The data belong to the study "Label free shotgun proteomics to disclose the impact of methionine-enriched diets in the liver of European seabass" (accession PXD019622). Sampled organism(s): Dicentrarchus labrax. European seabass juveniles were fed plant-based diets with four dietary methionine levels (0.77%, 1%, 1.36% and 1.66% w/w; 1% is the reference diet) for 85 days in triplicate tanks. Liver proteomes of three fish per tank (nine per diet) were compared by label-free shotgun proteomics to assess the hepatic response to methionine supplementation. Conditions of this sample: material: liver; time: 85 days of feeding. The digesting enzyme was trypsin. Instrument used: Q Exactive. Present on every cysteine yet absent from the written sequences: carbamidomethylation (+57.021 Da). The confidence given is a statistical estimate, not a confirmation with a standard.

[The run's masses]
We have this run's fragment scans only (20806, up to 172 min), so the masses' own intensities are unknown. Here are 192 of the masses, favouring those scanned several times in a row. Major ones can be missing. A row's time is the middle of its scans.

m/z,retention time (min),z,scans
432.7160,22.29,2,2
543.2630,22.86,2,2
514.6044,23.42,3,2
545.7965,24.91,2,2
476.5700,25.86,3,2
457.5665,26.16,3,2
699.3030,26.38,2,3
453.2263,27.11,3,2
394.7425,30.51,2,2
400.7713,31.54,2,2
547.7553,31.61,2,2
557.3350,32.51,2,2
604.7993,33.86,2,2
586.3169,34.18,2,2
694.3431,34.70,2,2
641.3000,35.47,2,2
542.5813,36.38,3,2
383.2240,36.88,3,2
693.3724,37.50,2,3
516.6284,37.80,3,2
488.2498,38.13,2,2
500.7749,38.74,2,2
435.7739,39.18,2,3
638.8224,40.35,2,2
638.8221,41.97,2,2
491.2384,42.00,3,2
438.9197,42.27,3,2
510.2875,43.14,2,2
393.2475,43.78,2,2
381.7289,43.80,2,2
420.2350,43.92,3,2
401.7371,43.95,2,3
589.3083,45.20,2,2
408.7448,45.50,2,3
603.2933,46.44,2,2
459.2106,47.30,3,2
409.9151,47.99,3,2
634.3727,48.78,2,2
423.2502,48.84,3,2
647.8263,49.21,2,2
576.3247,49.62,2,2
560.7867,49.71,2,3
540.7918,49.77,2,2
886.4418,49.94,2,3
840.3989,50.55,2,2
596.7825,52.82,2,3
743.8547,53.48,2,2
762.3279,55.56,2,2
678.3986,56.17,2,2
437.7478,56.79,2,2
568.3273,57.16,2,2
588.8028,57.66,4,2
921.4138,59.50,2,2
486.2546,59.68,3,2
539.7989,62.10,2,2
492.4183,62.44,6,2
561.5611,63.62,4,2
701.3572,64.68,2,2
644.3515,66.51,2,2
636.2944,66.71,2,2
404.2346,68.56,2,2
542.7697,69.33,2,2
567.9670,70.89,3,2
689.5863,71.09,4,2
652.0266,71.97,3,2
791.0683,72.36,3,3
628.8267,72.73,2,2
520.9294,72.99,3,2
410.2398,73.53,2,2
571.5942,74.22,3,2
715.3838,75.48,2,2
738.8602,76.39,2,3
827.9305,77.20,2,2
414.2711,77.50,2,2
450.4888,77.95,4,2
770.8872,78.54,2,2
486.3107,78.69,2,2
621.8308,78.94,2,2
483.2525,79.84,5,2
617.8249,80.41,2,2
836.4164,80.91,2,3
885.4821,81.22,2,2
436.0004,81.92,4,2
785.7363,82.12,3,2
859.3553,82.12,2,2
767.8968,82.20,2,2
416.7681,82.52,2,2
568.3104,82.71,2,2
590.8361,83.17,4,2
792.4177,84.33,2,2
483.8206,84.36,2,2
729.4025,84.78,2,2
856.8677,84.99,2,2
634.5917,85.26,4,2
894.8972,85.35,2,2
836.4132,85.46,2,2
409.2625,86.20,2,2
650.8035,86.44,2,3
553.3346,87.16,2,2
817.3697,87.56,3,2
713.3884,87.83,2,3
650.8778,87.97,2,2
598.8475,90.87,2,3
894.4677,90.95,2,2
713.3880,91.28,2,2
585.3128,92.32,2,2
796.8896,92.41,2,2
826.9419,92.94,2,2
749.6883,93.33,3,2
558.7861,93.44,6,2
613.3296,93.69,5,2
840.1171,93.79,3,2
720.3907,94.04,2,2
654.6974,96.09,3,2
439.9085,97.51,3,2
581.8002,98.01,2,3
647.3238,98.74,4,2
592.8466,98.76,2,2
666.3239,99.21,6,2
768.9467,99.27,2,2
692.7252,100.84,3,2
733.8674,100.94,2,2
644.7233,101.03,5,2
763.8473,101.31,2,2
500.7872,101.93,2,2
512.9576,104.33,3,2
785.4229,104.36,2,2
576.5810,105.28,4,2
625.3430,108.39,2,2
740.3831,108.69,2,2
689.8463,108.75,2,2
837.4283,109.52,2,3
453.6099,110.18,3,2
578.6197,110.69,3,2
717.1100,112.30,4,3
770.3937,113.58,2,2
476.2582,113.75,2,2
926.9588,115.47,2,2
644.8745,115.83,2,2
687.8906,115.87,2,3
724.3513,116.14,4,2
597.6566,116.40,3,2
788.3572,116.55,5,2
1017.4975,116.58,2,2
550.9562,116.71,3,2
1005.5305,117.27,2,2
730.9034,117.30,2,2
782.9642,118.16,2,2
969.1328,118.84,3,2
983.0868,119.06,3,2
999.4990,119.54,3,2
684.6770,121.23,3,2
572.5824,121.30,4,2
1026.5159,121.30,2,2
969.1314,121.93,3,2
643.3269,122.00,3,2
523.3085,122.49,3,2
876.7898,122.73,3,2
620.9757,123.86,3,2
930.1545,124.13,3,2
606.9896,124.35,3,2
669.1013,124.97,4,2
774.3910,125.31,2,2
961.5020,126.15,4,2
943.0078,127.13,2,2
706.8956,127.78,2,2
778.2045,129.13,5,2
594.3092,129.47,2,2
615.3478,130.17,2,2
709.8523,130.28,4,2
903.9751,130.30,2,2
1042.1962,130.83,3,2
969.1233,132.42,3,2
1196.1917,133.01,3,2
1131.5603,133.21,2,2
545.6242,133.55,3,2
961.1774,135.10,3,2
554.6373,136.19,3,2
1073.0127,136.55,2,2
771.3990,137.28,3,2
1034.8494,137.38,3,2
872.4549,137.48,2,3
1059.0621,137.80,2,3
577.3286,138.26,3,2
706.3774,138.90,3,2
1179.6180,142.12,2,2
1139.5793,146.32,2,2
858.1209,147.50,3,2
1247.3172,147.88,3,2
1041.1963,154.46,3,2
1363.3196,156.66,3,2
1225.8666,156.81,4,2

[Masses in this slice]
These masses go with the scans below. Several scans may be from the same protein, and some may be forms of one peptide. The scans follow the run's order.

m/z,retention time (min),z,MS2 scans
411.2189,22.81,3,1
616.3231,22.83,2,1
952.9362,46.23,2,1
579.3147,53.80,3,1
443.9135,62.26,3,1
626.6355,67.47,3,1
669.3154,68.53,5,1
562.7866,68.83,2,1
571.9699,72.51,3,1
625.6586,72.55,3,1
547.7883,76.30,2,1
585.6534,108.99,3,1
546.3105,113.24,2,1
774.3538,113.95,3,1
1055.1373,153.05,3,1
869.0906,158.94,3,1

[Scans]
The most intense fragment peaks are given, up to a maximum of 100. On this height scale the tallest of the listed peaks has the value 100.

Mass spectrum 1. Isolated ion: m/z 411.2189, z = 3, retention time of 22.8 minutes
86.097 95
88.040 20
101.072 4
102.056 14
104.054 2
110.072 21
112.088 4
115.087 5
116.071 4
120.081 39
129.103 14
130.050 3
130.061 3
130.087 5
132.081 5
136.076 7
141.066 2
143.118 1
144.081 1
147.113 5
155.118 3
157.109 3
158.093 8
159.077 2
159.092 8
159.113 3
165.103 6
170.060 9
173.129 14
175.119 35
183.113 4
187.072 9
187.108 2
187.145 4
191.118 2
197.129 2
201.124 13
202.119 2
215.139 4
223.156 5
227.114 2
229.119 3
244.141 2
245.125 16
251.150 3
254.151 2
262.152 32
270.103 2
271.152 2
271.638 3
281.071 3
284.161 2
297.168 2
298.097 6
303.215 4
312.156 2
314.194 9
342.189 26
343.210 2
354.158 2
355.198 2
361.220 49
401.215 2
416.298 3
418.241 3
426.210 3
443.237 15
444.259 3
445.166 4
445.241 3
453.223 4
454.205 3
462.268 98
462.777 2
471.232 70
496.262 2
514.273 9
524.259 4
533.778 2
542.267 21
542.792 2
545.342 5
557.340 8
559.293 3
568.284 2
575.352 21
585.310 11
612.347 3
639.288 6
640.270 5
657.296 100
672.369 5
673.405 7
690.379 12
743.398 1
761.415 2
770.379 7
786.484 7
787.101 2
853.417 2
Annotated peaks:
175.12 y1 +R
262.15 y2 +S
361.22 y3 +V
462.27 y4 +T
575.35 y5 +L
690.38 y6 +D
761.42 y7 +A
271.15 b3 +RGG
342.19 b4 +A
471.23 b5 +E
542.27 b6 +A
271.64 b6++
657.30 b7 +D
770.38 b8 +L
157.11 y1-H2O
158.09 y1-NH3
244.14 y2-H2O
245.13 y2-NH3
343.21 y3-H2O
444.26 y4-H2O
445.24 y4-NH3
557.34 y5-H2O
672.37 y6-H2O
453.22 b5-H2O
454.21 b5-NH3
227.11 b5-H2O++
524.26 b6-H2O
639.29 b7-H2O
640.27 b7-NH3
853.42 b9-H2O
314.19 a4
443.24 a5
514.27 a6
159.08 int AD-CO
159.11 int VS-CO
173.13 int TV-CO
183.11 int TV-H2O
187.07 int AD
187.11 int VS
187.15 int LT-CO
197.13 int LT-H2O
201.12 int TV
215.14 int LT
229.12 int DL
86.10 imm(L/I)
88.04 imm(D)
102.06 imm(E)
112.09 imm(R-NH3)
Proposed sequence: RGGAEADLTVSR
Confidence: firm, 99%
Alternative assignments: n/a

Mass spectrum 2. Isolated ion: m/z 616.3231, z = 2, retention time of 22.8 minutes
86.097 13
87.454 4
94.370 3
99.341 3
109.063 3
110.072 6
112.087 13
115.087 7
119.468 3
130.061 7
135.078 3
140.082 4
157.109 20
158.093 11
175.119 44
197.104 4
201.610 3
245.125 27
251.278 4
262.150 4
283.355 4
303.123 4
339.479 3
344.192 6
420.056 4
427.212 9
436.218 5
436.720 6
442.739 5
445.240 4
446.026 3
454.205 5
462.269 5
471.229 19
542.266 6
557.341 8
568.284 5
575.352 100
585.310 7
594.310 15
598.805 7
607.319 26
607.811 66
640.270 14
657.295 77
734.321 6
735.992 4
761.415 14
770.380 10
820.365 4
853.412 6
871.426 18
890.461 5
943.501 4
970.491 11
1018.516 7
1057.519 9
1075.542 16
Same neutral mass as scan 1, at another charge and at about the same time. The peaks in common include that scan's b6, b7, b8, y1, y2, y4, y5 and y7.
Annotated peaks:
175.12 y1 +R
262.15 y2 +S
462.27 y4 +TV
575.35 y5 +L
761.42 y7 +AD
890.46 y8 +E
1018.52 y10 +GA
1075.54 y11 +G
471.23 b5
542.27 b6 +A
657.30 b7 +D
770.38 b8 +L
871.43 b9 +T
436.22 b9++
970.49 b10 +V
1057.52 b11 +S
157.11 y1-H2O
158.09 y1-NH3
245.13 y2-NH3
344.19 y3-NH3
445.24 y4-NH3
557.34 y5-H2O
436.72 y8-H2O++
197.10 b2-NH3
454.21 b5-NH3
640.27 b7-NH3
853.41 b9-H2O
427.21 b9-H2O++
607.32 parent-H2O++
607.81 parent-NH3++
86.10 imm(L/I)
112.09 imm(R-NH3)
Proposed sequence: RGGAEADLTVSR
Confidence: firm, 99%
Alternative assignments: n/a

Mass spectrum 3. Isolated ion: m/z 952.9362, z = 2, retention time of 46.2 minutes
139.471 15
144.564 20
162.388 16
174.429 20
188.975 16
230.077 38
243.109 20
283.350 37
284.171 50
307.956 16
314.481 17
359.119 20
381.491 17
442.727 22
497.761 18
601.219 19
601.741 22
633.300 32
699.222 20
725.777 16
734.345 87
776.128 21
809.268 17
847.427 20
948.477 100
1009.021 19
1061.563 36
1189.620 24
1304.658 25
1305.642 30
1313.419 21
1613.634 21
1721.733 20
Annotated peaks:
284.17 y2 +HK
633.30 y5 +GYE
734.35 y6 +T
847.43 y7 +I
948.48 y8 +T
1061.56 y9 +I
1189.62 y10 +Q
1304.66 y11 +D
230.08 b2 +ND
359.12 b3 +E
601.22 b5 +NQ
699.22 b6-NH3
243.11 int NQ
Proposed sequence: NDENQDQITITGYEHK
Confidence: firm, 99%
Alternative assignments: n/a

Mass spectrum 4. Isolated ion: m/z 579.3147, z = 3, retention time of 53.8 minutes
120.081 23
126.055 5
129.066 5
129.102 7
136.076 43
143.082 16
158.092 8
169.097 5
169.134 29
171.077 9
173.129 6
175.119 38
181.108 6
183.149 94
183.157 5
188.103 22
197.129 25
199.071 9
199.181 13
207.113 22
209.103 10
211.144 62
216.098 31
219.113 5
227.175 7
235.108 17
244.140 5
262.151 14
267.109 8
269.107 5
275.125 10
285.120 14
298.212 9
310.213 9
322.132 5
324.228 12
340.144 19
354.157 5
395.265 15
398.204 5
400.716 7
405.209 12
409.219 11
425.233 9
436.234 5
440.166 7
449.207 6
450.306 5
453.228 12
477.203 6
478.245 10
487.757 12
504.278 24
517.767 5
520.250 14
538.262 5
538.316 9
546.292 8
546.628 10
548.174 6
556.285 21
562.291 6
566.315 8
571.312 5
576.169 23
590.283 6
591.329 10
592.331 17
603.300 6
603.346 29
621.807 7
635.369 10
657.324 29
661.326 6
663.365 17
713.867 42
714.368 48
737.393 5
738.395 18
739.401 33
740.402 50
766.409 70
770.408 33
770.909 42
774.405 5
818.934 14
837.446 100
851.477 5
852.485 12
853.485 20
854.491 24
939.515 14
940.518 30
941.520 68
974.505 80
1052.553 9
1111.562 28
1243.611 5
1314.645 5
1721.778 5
Annotated peaks:
175.12 y1 +R
405.21 y3 +TE
504.28 y4 +V
603.35 y5 +V
766.41 y6 +Y
837.45 y7 +A
974.51 y8 +H
487.76 y8++
1111.56 y9 +H
556.29 y9++
621.81 y10++ +M
657.32 y11++ +A
713.87 y12++ +I
770.41 y13++ +L
818.93 y14++ +P
546.29 y14+++
197.13 b2 +VP
310.21 b3 +L
158.09 y1-NH3
169.13 a2
298.21 int LIA
324.23 int PLI
340.14 int AMH
395.27 int PLIA
453.23 int IAMH
477.20 int AMHH
663.37 int PLIAMH
136.08 imm(Y)
546.63 y14+++ iso1
714.37 y12++ iso1
770.91 y13++ iso1
Proposed sequence: VPLIAMHHAYVVTER
Confidence: firm, 99%
Alternative assignments: n/a

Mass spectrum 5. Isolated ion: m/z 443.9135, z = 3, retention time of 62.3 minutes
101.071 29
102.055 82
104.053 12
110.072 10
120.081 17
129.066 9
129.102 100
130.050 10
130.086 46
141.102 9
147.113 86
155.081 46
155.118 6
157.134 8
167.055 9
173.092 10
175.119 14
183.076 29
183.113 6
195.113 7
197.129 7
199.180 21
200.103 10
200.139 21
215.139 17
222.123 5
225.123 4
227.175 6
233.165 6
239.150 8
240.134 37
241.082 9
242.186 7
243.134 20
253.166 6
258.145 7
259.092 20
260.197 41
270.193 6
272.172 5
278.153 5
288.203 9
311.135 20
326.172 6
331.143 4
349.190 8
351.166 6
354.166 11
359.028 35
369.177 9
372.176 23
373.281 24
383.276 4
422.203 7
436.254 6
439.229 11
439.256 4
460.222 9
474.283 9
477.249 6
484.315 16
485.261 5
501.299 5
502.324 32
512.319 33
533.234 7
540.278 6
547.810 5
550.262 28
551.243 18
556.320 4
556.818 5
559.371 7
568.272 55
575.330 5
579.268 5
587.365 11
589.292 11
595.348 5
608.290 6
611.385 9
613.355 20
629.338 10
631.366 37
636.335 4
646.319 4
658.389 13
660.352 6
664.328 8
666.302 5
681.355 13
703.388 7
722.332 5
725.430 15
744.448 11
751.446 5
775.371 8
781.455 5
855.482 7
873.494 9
Annotated peaks:
147.11 y1 +K
260.20 y2 +I
373.28 y3 +L
502.32 y4 +E
631.37 y5 +E
744.45 y6 +L
873.49 y7 +E
501.30 y8++ +K
129.10 y1-H2O
130.09 y1-NH3
242.19 y2-H2O
484.32 y4-H2O
613.36 y5-H2O
855.48 y7-H2O
556.32 y9-H2O++
556.82 y9-NH3++
183.08 b2-H2O
311.14 b3-H2O
439.23 b4-H2O
568.27 b5-H2O
681.36 b6-H2O
102.06 a1
173.09 a2
354.17 int ELE-H2O
372.18 int ELE
485.26 int LEEL
101.07 imm(Q)
Proposed sequence: EAQKELEELIK
Confidence: firm, 99%
Alternative assignments: n/a

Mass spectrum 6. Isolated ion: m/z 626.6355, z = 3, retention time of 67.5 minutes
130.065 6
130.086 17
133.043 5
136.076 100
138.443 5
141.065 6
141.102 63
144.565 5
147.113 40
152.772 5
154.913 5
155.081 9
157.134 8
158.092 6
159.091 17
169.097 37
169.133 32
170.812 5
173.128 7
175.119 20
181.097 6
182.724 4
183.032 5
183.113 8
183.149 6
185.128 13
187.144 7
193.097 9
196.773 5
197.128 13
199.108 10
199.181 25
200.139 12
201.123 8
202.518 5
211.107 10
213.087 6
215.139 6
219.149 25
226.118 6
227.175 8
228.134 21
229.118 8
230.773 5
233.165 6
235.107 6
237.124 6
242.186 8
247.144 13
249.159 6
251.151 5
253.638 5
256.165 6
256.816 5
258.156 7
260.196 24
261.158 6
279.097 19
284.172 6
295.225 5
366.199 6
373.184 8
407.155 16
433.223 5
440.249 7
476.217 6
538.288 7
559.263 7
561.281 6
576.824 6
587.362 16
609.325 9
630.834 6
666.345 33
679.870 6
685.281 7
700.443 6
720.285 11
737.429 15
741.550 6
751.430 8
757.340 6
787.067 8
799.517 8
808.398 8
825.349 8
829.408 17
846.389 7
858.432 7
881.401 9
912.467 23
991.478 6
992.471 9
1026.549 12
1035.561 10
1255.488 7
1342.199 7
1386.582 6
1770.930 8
Annotated peaks:
147.11 y1 +K
260.20 y2 +I
538.29 y4 +YD
609.33 y5 +A
666.35 y6 +G
829.41 y7 +Y
992.47 y8 +Y
757.34 y12++
169.10 b2 +PA
130.09 y1-NH3
242.19 y2-H2O
141.10 a2
407.16 int GAYD
440.25 int PVKD
136.08 imm(Y)
Proposed sequence: PAPVKDYDYYGAYDIK
Confidence: firm, 99%
Alternative assignments: n/a

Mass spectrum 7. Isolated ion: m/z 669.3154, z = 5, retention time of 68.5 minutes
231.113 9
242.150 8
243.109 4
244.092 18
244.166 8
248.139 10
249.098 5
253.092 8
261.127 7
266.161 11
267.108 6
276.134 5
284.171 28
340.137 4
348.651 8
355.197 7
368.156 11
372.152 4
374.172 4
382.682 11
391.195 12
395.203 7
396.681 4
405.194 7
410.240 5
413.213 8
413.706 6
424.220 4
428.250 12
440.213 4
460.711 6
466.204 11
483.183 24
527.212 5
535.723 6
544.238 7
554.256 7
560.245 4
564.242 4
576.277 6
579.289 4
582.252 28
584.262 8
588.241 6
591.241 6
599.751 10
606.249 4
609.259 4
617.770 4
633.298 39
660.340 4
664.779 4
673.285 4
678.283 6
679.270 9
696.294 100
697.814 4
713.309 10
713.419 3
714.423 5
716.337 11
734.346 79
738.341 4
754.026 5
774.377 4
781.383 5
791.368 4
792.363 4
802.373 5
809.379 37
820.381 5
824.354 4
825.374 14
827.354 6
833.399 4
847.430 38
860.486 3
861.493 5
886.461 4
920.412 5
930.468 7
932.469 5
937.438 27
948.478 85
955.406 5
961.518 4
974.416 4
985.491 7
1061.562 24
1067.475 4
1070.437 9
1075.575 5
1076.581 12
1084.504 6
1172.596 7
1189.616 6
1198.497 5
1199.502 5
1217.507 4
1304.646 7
Compared with scan 3, this peptide measures about 1437.68 Da heavier. Shared peaks include scan 3's y2, y5, y6, y7, y8, y9, y10 and y11.
Annotated peaks:
284.17 y2 +HK
413.21 y3 +E
576.28 y4 +Y
633.30 y5 +G
734.35 y6 +T
847.43 y7 +I
424.22 y7++
948.48 y8 +T
1061.56 y9 +I
1189.62 y10 +Q
1304.65 y11 +D
368.16 b3 +TEH
483.18 b4 +D
582.25 b5 +V
696.29 b6 +N
348.65 b6++
809.38 b7 +I
405.19 b7++
937.44 b8 +Q
1084.50 b9 +F
266.16 y2-H2O
395.20 y3-H2O
716.34 y6-H2O
930.47 y8-H2O
1172.60 y10-NH3
564.24 b5-H2O
678.28 b6-H2O
679.27 b6-NH3
340.14 b6-NH3++
791.37 b7-H2O
396.68 b7-NH3++
920.41 b8-NH3
460.71 b8-NH3++
1067.48 b9-NH3
825.37 b14-H2O++
554.26 a5
781.38 a7
242.15 int IQ
243.11 int NQ
244.09 int EN
248.14 int QF-CO
249.10 int EH-H2O
253.09 int HD
267.11 int EH
276.13 int QF
355.20 int PEK
372.15 int ENQ
374.17 int FPE
466.20 int HDVN
713.31 int PEKNDE
Proposed sequence: TEHDVNIQFPEKNDENQDQITITGYEHK
Confidence: firm, 99%
Alternative assignments: n/a
Apparently also in the isolation window: IM[Oxidation]NTFSVVPSPK/2 at m/z 668.35, with y2 244.17, b2 261.13, y4 428.25, y7 713.42, y8 860.49, y10 1075.58

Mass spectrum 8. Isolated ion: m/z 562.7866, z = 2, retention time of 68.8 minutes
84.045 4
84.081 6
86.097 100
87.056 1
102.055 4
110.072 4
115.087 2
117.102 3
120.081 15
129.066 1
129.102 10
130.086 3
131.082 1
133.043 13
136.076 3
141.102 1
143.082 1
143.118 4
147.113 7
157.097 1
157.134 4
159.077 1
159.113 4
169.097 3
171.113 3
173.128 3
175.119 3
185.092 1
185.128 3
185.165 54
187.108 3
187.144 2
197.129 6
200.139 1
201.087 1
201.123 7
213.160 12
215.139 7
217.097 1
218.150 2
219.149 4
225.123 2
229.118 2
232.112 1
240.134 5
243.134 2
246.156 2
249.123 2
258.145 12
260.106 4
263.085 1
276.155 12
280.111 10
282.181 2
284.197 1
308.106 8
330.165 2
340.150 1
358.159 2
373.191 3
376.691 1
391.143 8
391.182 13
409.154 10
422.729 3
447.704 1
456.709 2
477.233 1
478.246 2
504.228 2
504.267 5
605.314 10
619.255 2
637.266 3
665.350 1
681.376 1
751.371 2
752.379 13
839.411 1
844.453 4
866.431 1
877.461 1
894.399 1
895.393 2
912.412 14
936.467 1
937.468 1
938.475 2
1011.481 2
Annotated peaks:
147.11 y1 +K
276.16 y2 +E
391.18 y3 +D
504.27 y4 +I
605.31 y5 +T
752.38 y6 +F
376.69 y6++
912.41 y7 +C
456.71 y7++
1011.48 y8 +V
213.16 b2 +IV
373.19 b3 +C
129.10 y1-H2O
130.09 y1-NH3
258.15 y2-H2O
894.40 y7-H2O
895.39 y7-NH3
447.70 y7-H2O++
185.17 a2
187.14 int TI-CO
197.13 int TI-H2O
201.12 int ID-CO
215.14 int TI
229.12 int ID
232.11 int VC-CO
249.12 int FT
260.11 int VC
280.11 int CF-CO
308.11 int CF
330.17 int TID
340.15 int IDE-H2O
358.16 int IDE
391.14 int CFT-H2O
409.15 int CFT
477.23 int FTID
84.05 imm(E-H2O)
84.08 imm(K-NH3)
86.10 imm(L/I)
102.06 imm(E)
120.08 imm(F)
133.04 imm(C(cam))
Proposed sequence: IVCFTIDEK
Confidence: firm, 99%
Alternative assignments: n/a

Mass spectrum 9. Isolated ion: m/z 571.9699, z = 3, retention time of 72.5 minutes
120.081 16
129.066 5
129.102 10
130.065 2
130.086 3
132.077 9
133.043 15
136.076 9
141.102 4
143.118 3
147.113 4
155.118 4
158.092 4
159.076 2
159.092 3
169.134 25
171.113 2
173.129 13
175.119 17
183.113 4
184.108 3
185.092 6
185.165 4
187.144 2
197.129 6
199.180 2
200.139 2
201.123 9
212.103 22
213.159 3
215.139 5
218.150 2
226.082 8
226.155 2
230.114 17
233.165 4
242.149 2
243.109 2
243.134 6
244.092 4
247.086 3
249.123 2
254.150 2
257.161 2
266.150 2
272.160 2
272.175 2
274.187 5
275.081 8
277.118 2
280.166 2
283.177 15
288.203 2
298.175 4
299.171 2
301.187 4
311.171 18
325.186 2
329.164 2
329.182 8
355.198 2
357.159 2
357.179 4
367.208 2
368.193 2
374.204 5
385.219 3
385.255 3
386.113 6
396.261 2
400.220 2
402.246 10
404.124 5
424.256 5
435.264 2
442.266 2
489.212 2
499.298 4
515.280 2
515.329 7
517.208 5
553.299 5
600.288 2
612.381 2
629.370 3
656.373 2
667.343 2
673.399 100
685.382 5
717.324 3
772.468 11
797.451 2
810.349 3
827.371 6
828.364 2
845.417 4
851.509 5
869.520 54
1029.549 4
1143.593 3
Annotated peaks:
175.12 y1 +R
274.19 y2 +V
402.25 y3 +Q
515.33 y4 +I
673.40 y6 +TG
772.47 y7 +V
869.52 y8 +P
435.26 y8++
1029.55 y9 +C
515.28 y9++
1143.59 y10 +N
129.07 b2 +GA
230.11 b3 +T
329.18 b4 +V
442.27 b5 +I
158.09 y1-NH3
257.16 y2-NH3
385.22 y3-NH3
656.37 y6-NH3
851.51 y8-H2O
212.10 b3-H2O
311.17 b4-H2O
424.26 b5-H2O
553.30 b6-H2O
667.34 b7-H2O
827.37 b8-H2O
301.19 a4
143.12 int GI-CO
159.08 int TG
169.13 int PV-CO
171.11 int GI
173.13 int TV-CO
183.11 int TV-H2O
185.17 int VI-CO
197.13 int PV
201.12 int TV
213.16 int VI
215.14 int IE-CO
226.08 int EN-H2O
242.15 int IQ
243.13 int IE
244.09 int EN
247.09 int NC-CO
254.15 int ATV-H2O
272.16 int ATV
275.08 int NC
280.17 int PVT-H2O
298.18 int PVT
299.17 int GIQ
355.20 int PVTG
357.16 int CPV
357.18 int IEN
386.11 int ENC-H2O
400.22 int TGIQ
404.12 int ENC
517.21 int IENC
133.04 imm(C(cam))
Proposed sequence: GATVIENCPVTGIQVR
Confidence: firm, 99%
Alternative assignments: n/a

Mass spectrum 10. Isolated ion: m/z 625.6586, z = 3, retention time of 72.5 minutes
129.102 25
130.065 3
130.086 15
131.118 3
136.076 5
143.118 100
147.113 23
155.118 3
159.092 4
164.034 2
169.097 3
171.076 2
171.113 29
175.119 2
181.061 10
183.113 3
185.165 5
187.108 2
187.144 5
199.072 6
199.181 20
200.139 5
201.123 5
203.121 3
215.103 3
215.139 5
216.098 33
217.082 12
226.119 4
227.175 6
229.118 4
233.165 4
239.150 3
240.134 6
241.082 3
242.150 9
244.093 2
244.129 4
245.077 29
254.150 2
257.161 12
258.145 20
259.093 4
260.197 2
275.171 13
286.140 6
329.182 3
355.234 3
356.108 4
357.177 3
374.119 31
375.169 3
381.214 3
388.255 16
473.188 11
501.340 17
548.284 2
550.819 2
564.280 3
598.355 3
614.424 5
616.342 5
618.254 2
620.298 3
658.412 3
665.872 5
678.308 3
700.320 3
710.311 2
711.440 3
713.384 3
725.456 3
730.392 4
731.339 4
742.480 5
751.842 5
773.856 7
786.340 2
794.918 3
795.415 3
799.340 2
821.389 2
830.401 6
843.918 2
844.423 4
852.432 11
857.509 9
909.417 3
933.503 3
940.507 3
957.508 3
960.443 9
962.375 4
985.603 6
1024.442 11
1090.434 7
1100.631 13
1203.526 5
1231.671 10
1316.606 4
Annotated peaks: no assignments
Proposed sequence: none found

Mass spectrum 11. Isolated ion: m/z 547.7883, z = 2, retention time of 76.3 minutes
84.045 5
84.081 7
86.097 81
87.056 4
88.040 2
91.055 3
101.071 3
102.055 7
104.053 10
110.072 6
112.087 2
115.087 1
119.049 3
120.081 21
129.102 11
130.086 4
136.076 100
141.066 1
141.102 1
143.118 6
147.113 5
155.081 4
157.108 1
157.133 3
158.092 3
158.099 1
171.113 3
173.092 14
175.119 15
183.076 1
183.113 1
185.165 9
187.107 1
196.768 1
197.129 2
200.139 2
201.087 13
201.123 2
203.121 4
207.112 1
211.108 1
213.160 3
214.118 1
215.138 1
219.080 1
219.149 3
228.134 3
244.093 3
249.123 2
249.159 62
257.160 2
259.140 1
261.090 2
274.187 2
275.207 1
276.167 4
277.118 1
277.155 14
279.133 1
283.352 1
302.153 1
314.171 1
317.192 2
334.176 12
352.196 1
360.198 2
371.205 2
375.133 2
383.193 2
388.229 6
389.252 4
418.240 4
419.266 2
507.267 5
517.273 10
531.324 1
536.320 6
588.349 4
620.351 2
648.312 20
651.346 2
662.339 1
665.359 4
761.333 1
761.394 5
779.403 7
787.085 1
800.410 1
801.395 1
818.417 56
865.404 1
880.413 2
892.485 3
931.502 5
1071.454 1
Annotated peaks:
175.12 y1 +R
274.19 y2 +V
388.23 y3 +N
517.27 y4 +E
259.14 y4++
648.31 y5 +M
761.39 y6 +L
818.42 y7 +G
931.50 y8 +L
277.16 b2 +YL
334.18 b3 +G
157.11 y1-H2O
158.09 y1-NH3
257.16 y2-NH3
371.21 y3-NH3
800.41 y7-H2O
801.40 y7-NH3
249.16 a2
143.12 int LG-CO
171.11 int LG
214.12 int NV
244.09 int EN
261.09 int ME
302.15 int GLM
375.13 int MEN
84.05 imm(E-H2O)
86.10 imm(L/I)
87.06 imm(N)
102.06 imm(E)
104.05 imm(M)
112.09 imm(R-NH3)
136.08 imm(Y)
Proposed sequence: YLGLMENVR
Confidence: firm, 99%
Alternative assignments: n/a

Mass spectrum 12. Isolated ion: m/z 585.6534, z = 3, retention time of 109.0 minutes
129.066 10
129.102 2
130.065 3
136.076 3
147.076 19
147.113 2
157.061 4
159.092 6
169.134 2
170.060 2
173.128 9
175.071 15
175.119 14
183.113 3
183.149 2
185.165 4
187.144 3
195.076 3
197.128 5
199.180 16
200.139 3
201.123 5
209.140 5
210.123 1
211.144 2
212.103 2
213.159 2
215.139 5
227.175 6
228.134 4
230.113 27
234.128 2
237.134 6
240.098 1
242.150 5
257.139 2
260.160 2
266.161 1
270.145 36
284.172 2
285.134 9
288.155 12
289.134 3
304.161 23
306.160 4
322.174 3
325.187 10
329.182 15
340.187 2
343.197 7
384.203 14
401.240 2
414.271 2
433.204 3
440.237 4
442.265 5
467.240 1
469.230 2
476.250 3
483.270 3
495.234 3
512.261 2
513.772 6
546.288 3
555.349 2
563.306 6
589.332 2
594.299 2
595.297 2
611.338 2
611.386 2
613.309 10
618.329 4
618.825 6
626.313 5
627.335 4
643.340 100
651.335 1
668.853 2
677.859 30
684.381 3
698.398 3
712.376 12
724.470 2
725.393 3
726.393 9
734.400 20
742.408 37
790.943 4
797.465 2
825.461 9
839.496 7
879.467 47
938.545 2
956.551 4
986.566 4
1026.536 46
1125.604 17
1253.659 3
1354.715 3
Annotated peaks:
175.12 y1 +R
304.16 y2 +E
433.20 y3 +E
546.29 y4 +L
643.34 y5 +P
322.17 y5++
742.41 y6 +V
879.47 y7 +H
440.24 y7++
1026.54 y8 +F
513.77 y8++
1125.60 y9 +V
563.31 y9++
1253.66 y10 +Q
627.34 y10++
1354.72 y11 +T
677.86 y11++
734.40 y12++ +I
790.94 y13++ +I
175.07 b2 +SS
288.16 b3 +I
401.24 b4 +I
726.39 b13++
626.31 y5-NH3
618.33 y10-H2O++
618.83 y10-NH3++
668.85 y11-H2O++
825.46 y14-H2O++
157.06 b2-H2O
270.15 b3-H2O
147.08 a2
260.16 a3
169.13 int VP-CO
173.13 int SI-CO
183.11 int SI-H2O
183.15 int PL-CO
187.14 int IT-CO
197.13 int VP
199.18 int II-CO
200.14 int QV-CO
201.12 int SI
209.14 int HV-CO
211.14 int PL
212.10 int TQ-H2O
215.14 int IT
227.18 int II
228.13 int QV
230.11 int TQ
237.13 int HV
257.14 int FH-CO
285.13 int FH
325.19 int ITQ-H2O
329.18 int TQV
340.19 int PLE
343.20 int ITQ
384.20 int VFH
442.27 int ITQV
469.23 int PLEE
476.25 int TQVF
483.27 int VFHV
512.26 int QVFH
Proposed sequence: SSIITQVFHVPLEER
Confidence: firm, 99%
Alternative assignments: n/a

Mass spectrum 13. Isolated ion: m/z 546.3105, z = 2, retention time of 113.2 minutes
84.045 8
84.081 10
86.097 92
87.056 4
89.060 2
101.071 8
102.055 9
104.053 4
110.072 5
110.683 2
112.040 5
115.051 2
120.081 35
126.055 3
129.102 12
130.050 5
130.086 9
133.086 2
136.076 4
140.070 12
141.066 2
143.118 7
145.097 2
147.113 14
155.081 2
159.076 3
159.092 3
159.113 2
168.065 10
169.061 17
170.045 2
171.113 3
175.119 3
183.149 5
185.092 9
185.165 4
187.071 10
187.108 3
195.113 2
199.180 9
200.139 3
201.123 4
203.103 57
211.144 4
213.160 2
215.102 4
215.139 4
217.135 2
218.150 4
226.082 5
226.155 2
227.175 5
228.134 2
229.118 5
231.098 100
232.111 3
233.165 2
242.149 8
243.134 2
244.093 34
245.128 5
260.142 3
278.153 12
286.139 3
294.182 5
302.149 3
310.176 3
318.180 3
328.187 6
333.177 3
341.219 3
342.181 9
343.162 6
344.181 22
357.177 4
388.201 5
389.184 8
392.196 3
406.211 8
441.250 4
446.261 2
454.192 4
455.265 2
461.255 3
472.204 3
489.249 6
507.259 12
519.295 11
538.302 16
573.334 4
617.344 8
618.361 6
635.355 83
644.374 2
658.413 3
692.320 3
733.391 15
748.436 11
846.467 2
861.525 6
Annotated peaks: no assignments
Proposed sequence: unidentified

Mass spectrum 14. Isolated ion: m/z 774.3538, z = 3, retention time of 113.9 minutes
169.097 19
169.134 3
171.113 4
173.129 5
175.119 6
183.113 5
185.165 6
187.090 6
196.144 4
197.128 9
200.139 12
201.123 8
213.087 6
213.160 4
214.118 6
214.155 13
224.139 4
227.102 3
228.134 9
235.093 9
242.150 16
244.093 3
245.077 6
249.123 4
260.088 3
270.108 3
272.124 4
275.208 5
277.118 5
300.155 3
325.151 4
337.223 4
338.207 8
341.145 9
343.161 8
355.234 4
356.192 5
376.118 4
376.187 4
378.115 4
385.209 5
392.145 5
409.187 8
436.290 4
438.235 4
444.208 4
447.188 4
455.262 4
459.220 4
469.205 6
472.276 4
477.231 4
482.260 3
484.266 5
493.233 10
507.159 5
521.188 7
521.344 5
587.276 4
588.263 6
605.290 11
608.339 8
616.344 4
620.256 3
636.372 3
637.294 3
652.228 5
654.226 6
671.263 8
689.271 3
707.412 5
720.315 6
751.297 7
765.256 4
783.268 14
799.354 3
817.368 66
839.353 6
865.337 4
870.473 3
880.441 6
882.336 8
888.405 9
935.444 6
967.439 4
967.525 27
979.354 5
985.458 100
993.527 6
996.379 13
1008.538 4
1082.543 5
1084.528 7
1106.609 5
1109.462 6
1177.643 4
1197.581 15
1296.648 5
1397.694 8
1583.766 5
Annotated peaks:
477.23 y4
605.29 y5 +Q
720.32 y6 +D
817.37 y7 +P
409.19 y7++
888.41 y8 +A
985.46 y9 +P
493.23 y9++
1084.53 y10 +V
378.12 b3 +MMD
507.16 b4 +E
654.23 b5 +F
783.27 b6 +E
882.34 b7 +V
996.38 b8 +N
1109.46 b9 +I
459.22 y4-H2O
587.28 y5-H2O
588.26 y5-NH3
799.35 y7-H2O
967.44 y9-H2O
245.08 b2-H2O
765.26 b6-H2O
979.35 b8-NH3
235.09 a2
169.10 int PA
169.13 int VP-CO
197.13 int VP
200.14 int NI-CO
213.09 int PD
214.12 int VN
214.16 int IQ-CO
228.13 int NI
242.15 int IQ
244.09 int DQ
249.12 int EF-CO
277.12 int EF
325.15 int EVN-H2O
341.15 int PDQ
343.16 int EVN
356.19 int NIQ
376.12 int MDE
376.19 int FEV
392.15 int DEF
455.26 int VNIQ
469.21 int PDQQ
521.19 int DEFE
637.29 int PAPDQQ
671.26 int PDQQSD
Proposed sequence: MMDEFEVNIQVPAPDQQSDK
Confidence: firm, 99%
Alternative assignments: n/a

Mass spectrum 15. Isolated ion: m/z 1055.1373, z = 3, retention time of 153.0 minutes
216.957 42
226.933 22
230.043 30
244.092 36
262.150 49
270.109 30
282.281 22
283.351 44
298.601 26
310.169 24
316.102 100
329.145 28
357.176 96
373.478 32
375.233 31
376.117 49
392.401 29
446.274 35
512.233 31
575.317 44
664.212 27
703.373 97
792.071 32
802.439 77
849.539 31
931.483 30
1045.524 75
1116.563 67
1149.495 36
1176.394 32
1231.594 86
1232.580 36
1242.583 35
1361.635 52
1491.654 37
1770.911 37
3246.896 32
Annotated peaks:
262.15 y2 +SR
375.23 y3 +L
446.27 y4 +A
575.32 y5 +E
703.37 y6 +Q
802.44 y7 +V
931.48 y8 +E
1045.52 y9 +N
1116.56 y10 +A
1231.59 y11 +D
1491.65 y13 +ME
357.18 b3 +LDQ
244.09 int DQ
329.15 int QEA
376.12 int EDM
Proposed sequence: LDQIDDLQDQLEDMMEDANEVQEALSR
Confidence: good, 90%
Alternative assignments: n/a

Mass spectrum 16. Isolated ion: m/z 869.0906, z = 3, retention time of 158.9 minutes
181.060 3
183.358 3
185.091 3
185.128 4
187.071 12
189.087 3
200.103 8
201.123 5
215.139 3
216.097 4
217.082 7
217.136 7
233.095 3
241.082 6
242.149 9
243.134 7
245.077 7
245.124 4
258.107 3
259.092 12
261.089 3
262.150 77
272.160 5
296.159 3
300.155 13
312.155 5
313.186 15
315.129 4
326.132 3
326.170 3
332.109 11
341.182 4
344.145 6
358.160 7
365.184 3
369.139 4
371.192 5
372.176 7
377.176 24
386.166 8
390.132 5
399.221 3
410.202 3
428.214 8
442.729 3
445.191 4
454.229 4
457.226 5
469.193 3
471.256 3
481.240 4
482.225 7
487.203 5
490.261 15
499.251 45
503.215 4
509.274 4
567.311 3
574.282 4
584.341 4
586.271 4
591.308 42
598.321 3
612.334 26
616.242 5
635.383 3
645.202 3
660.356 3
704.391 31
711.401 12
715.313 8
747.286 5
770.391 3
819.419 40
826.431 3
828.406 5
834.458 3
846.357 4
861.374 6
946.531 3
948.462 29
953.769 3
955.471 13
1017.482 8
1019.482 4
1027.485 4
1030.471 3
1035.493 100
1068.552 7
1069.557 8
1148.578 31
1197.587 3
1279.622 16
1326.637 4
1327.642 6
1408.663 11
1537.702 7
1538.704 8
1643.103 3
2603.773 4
Annotated peaks:
262.15 y2 +SR
377.18 y3 +D
490.26 y4 +L
591.31 y5 +T
296.16 y5++
704.39 y6 +I
819.42 y7 +D
948.46 y8 +E
1035.49 y9 +S
1148.58 y10 +I
1279.62 y11 +M
1408.66 y12 +E
1537.70 y13 +E
187.07 b2 +DA
300.16 b3 +I
428.21 b4 +Q
499.25 b5 +A
612.33 b6 +I
711.40 b7 +V
826.43 b8 +D
955.47 b9 +E
1068.55 b10 +L
1197.59 b11 +E
1326.64 b12 +E
245.12 y2-NH3
574.28 y5-NH3
1017.48 y9-H2O
410.20 b4-H2O
481.24 b5-H2O
482.23 b5-NH3
272.16 a3
471.26 a5
584.34 a6
185.13 int AI
189.09 int SE-CO
200.10 int QA
201.12 int IS
215.14 int IT
217.08 int SE
233.10 int EM-CO
241.08 int EE-H2O
242.15 int IQ
243.13 int EL
245.08 int DE
259.09 int EE
261.09 int EM
313.19 int AIQ
326.13 int VDE-H2O
332.11 int SED
344.15 int VDE
358.16 int DEL
372.18 int ELE
390.13 int EEM
399.22 int AIVD
445.19 int ISED
457.23 int IVDE
487.20 int DELE
503.22 int LEEM
1069.56 b10 iso1
1327.64 b12 iso1
1538.70 y13 iso1
Proposed sequence: DAIQAIVDELEEMISEDITLDSR
Confidence: firm, 99%
Alternative assignments: n/a

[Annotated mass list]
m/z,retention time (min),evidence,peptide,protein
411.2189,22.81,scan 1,RGGAEADLTVSR,sardh
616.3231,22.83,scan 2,RGGAEADLTVSR,sardh
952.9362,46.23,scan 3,NDENQDQITITGYEHK,hdlbpa
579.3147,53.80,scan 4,VPLIAMHHAYVVTER,sardh
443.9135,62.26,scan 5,EAQKELEELIK,hdlbpa
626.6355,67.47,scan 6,PAPVKDYDYYGAYDIK,sardh
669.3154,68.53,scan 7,TEHDVNIQFPEKNDENQDQITITGYEHK,hdlbpa
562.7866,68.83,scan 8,IVCFTIDEK,sardh
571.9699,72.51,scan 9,GATVIENCPVTGIQVR,sardh
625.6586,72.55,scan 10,not assigned,-
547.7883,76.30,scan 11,YLGLMENVR,myo1b
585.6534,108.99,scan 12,SSIITQVFHVPLEER,hdlbpa
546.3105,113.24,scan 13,not assigned,-
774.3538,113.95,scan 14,MMDEFEVNIQVPAPDQQSDK,hdlbpa
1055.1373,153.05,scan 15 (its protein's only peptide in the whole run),LDQIDDLQDQLEDMMEDANEVQEALSR,chmp5a (rests on one peptide)
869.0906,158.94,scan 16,DAIQAIVDELEEMISEDITLDSR,hdlbpa

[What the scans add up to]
- Scans 1, 2, 4, 6, 8 and 9: 5 peptides of Sarcosine dehydrogenase, mitochondrial (sardh, A0A8C4IHZ6). These scans cover residues 225-240, 283-297, 513-528, 611-622 and 822-830 of its 916 residues.
- Scans 3, 5, 7, 12, 14 and 16: 6 peptides of Vigilin (hdlbpa, A0A8C4IMB9). These scans cover residues 71-85, 783-793, 995-1014, 1077-1104 and 1110-1132 of its 1280 residues.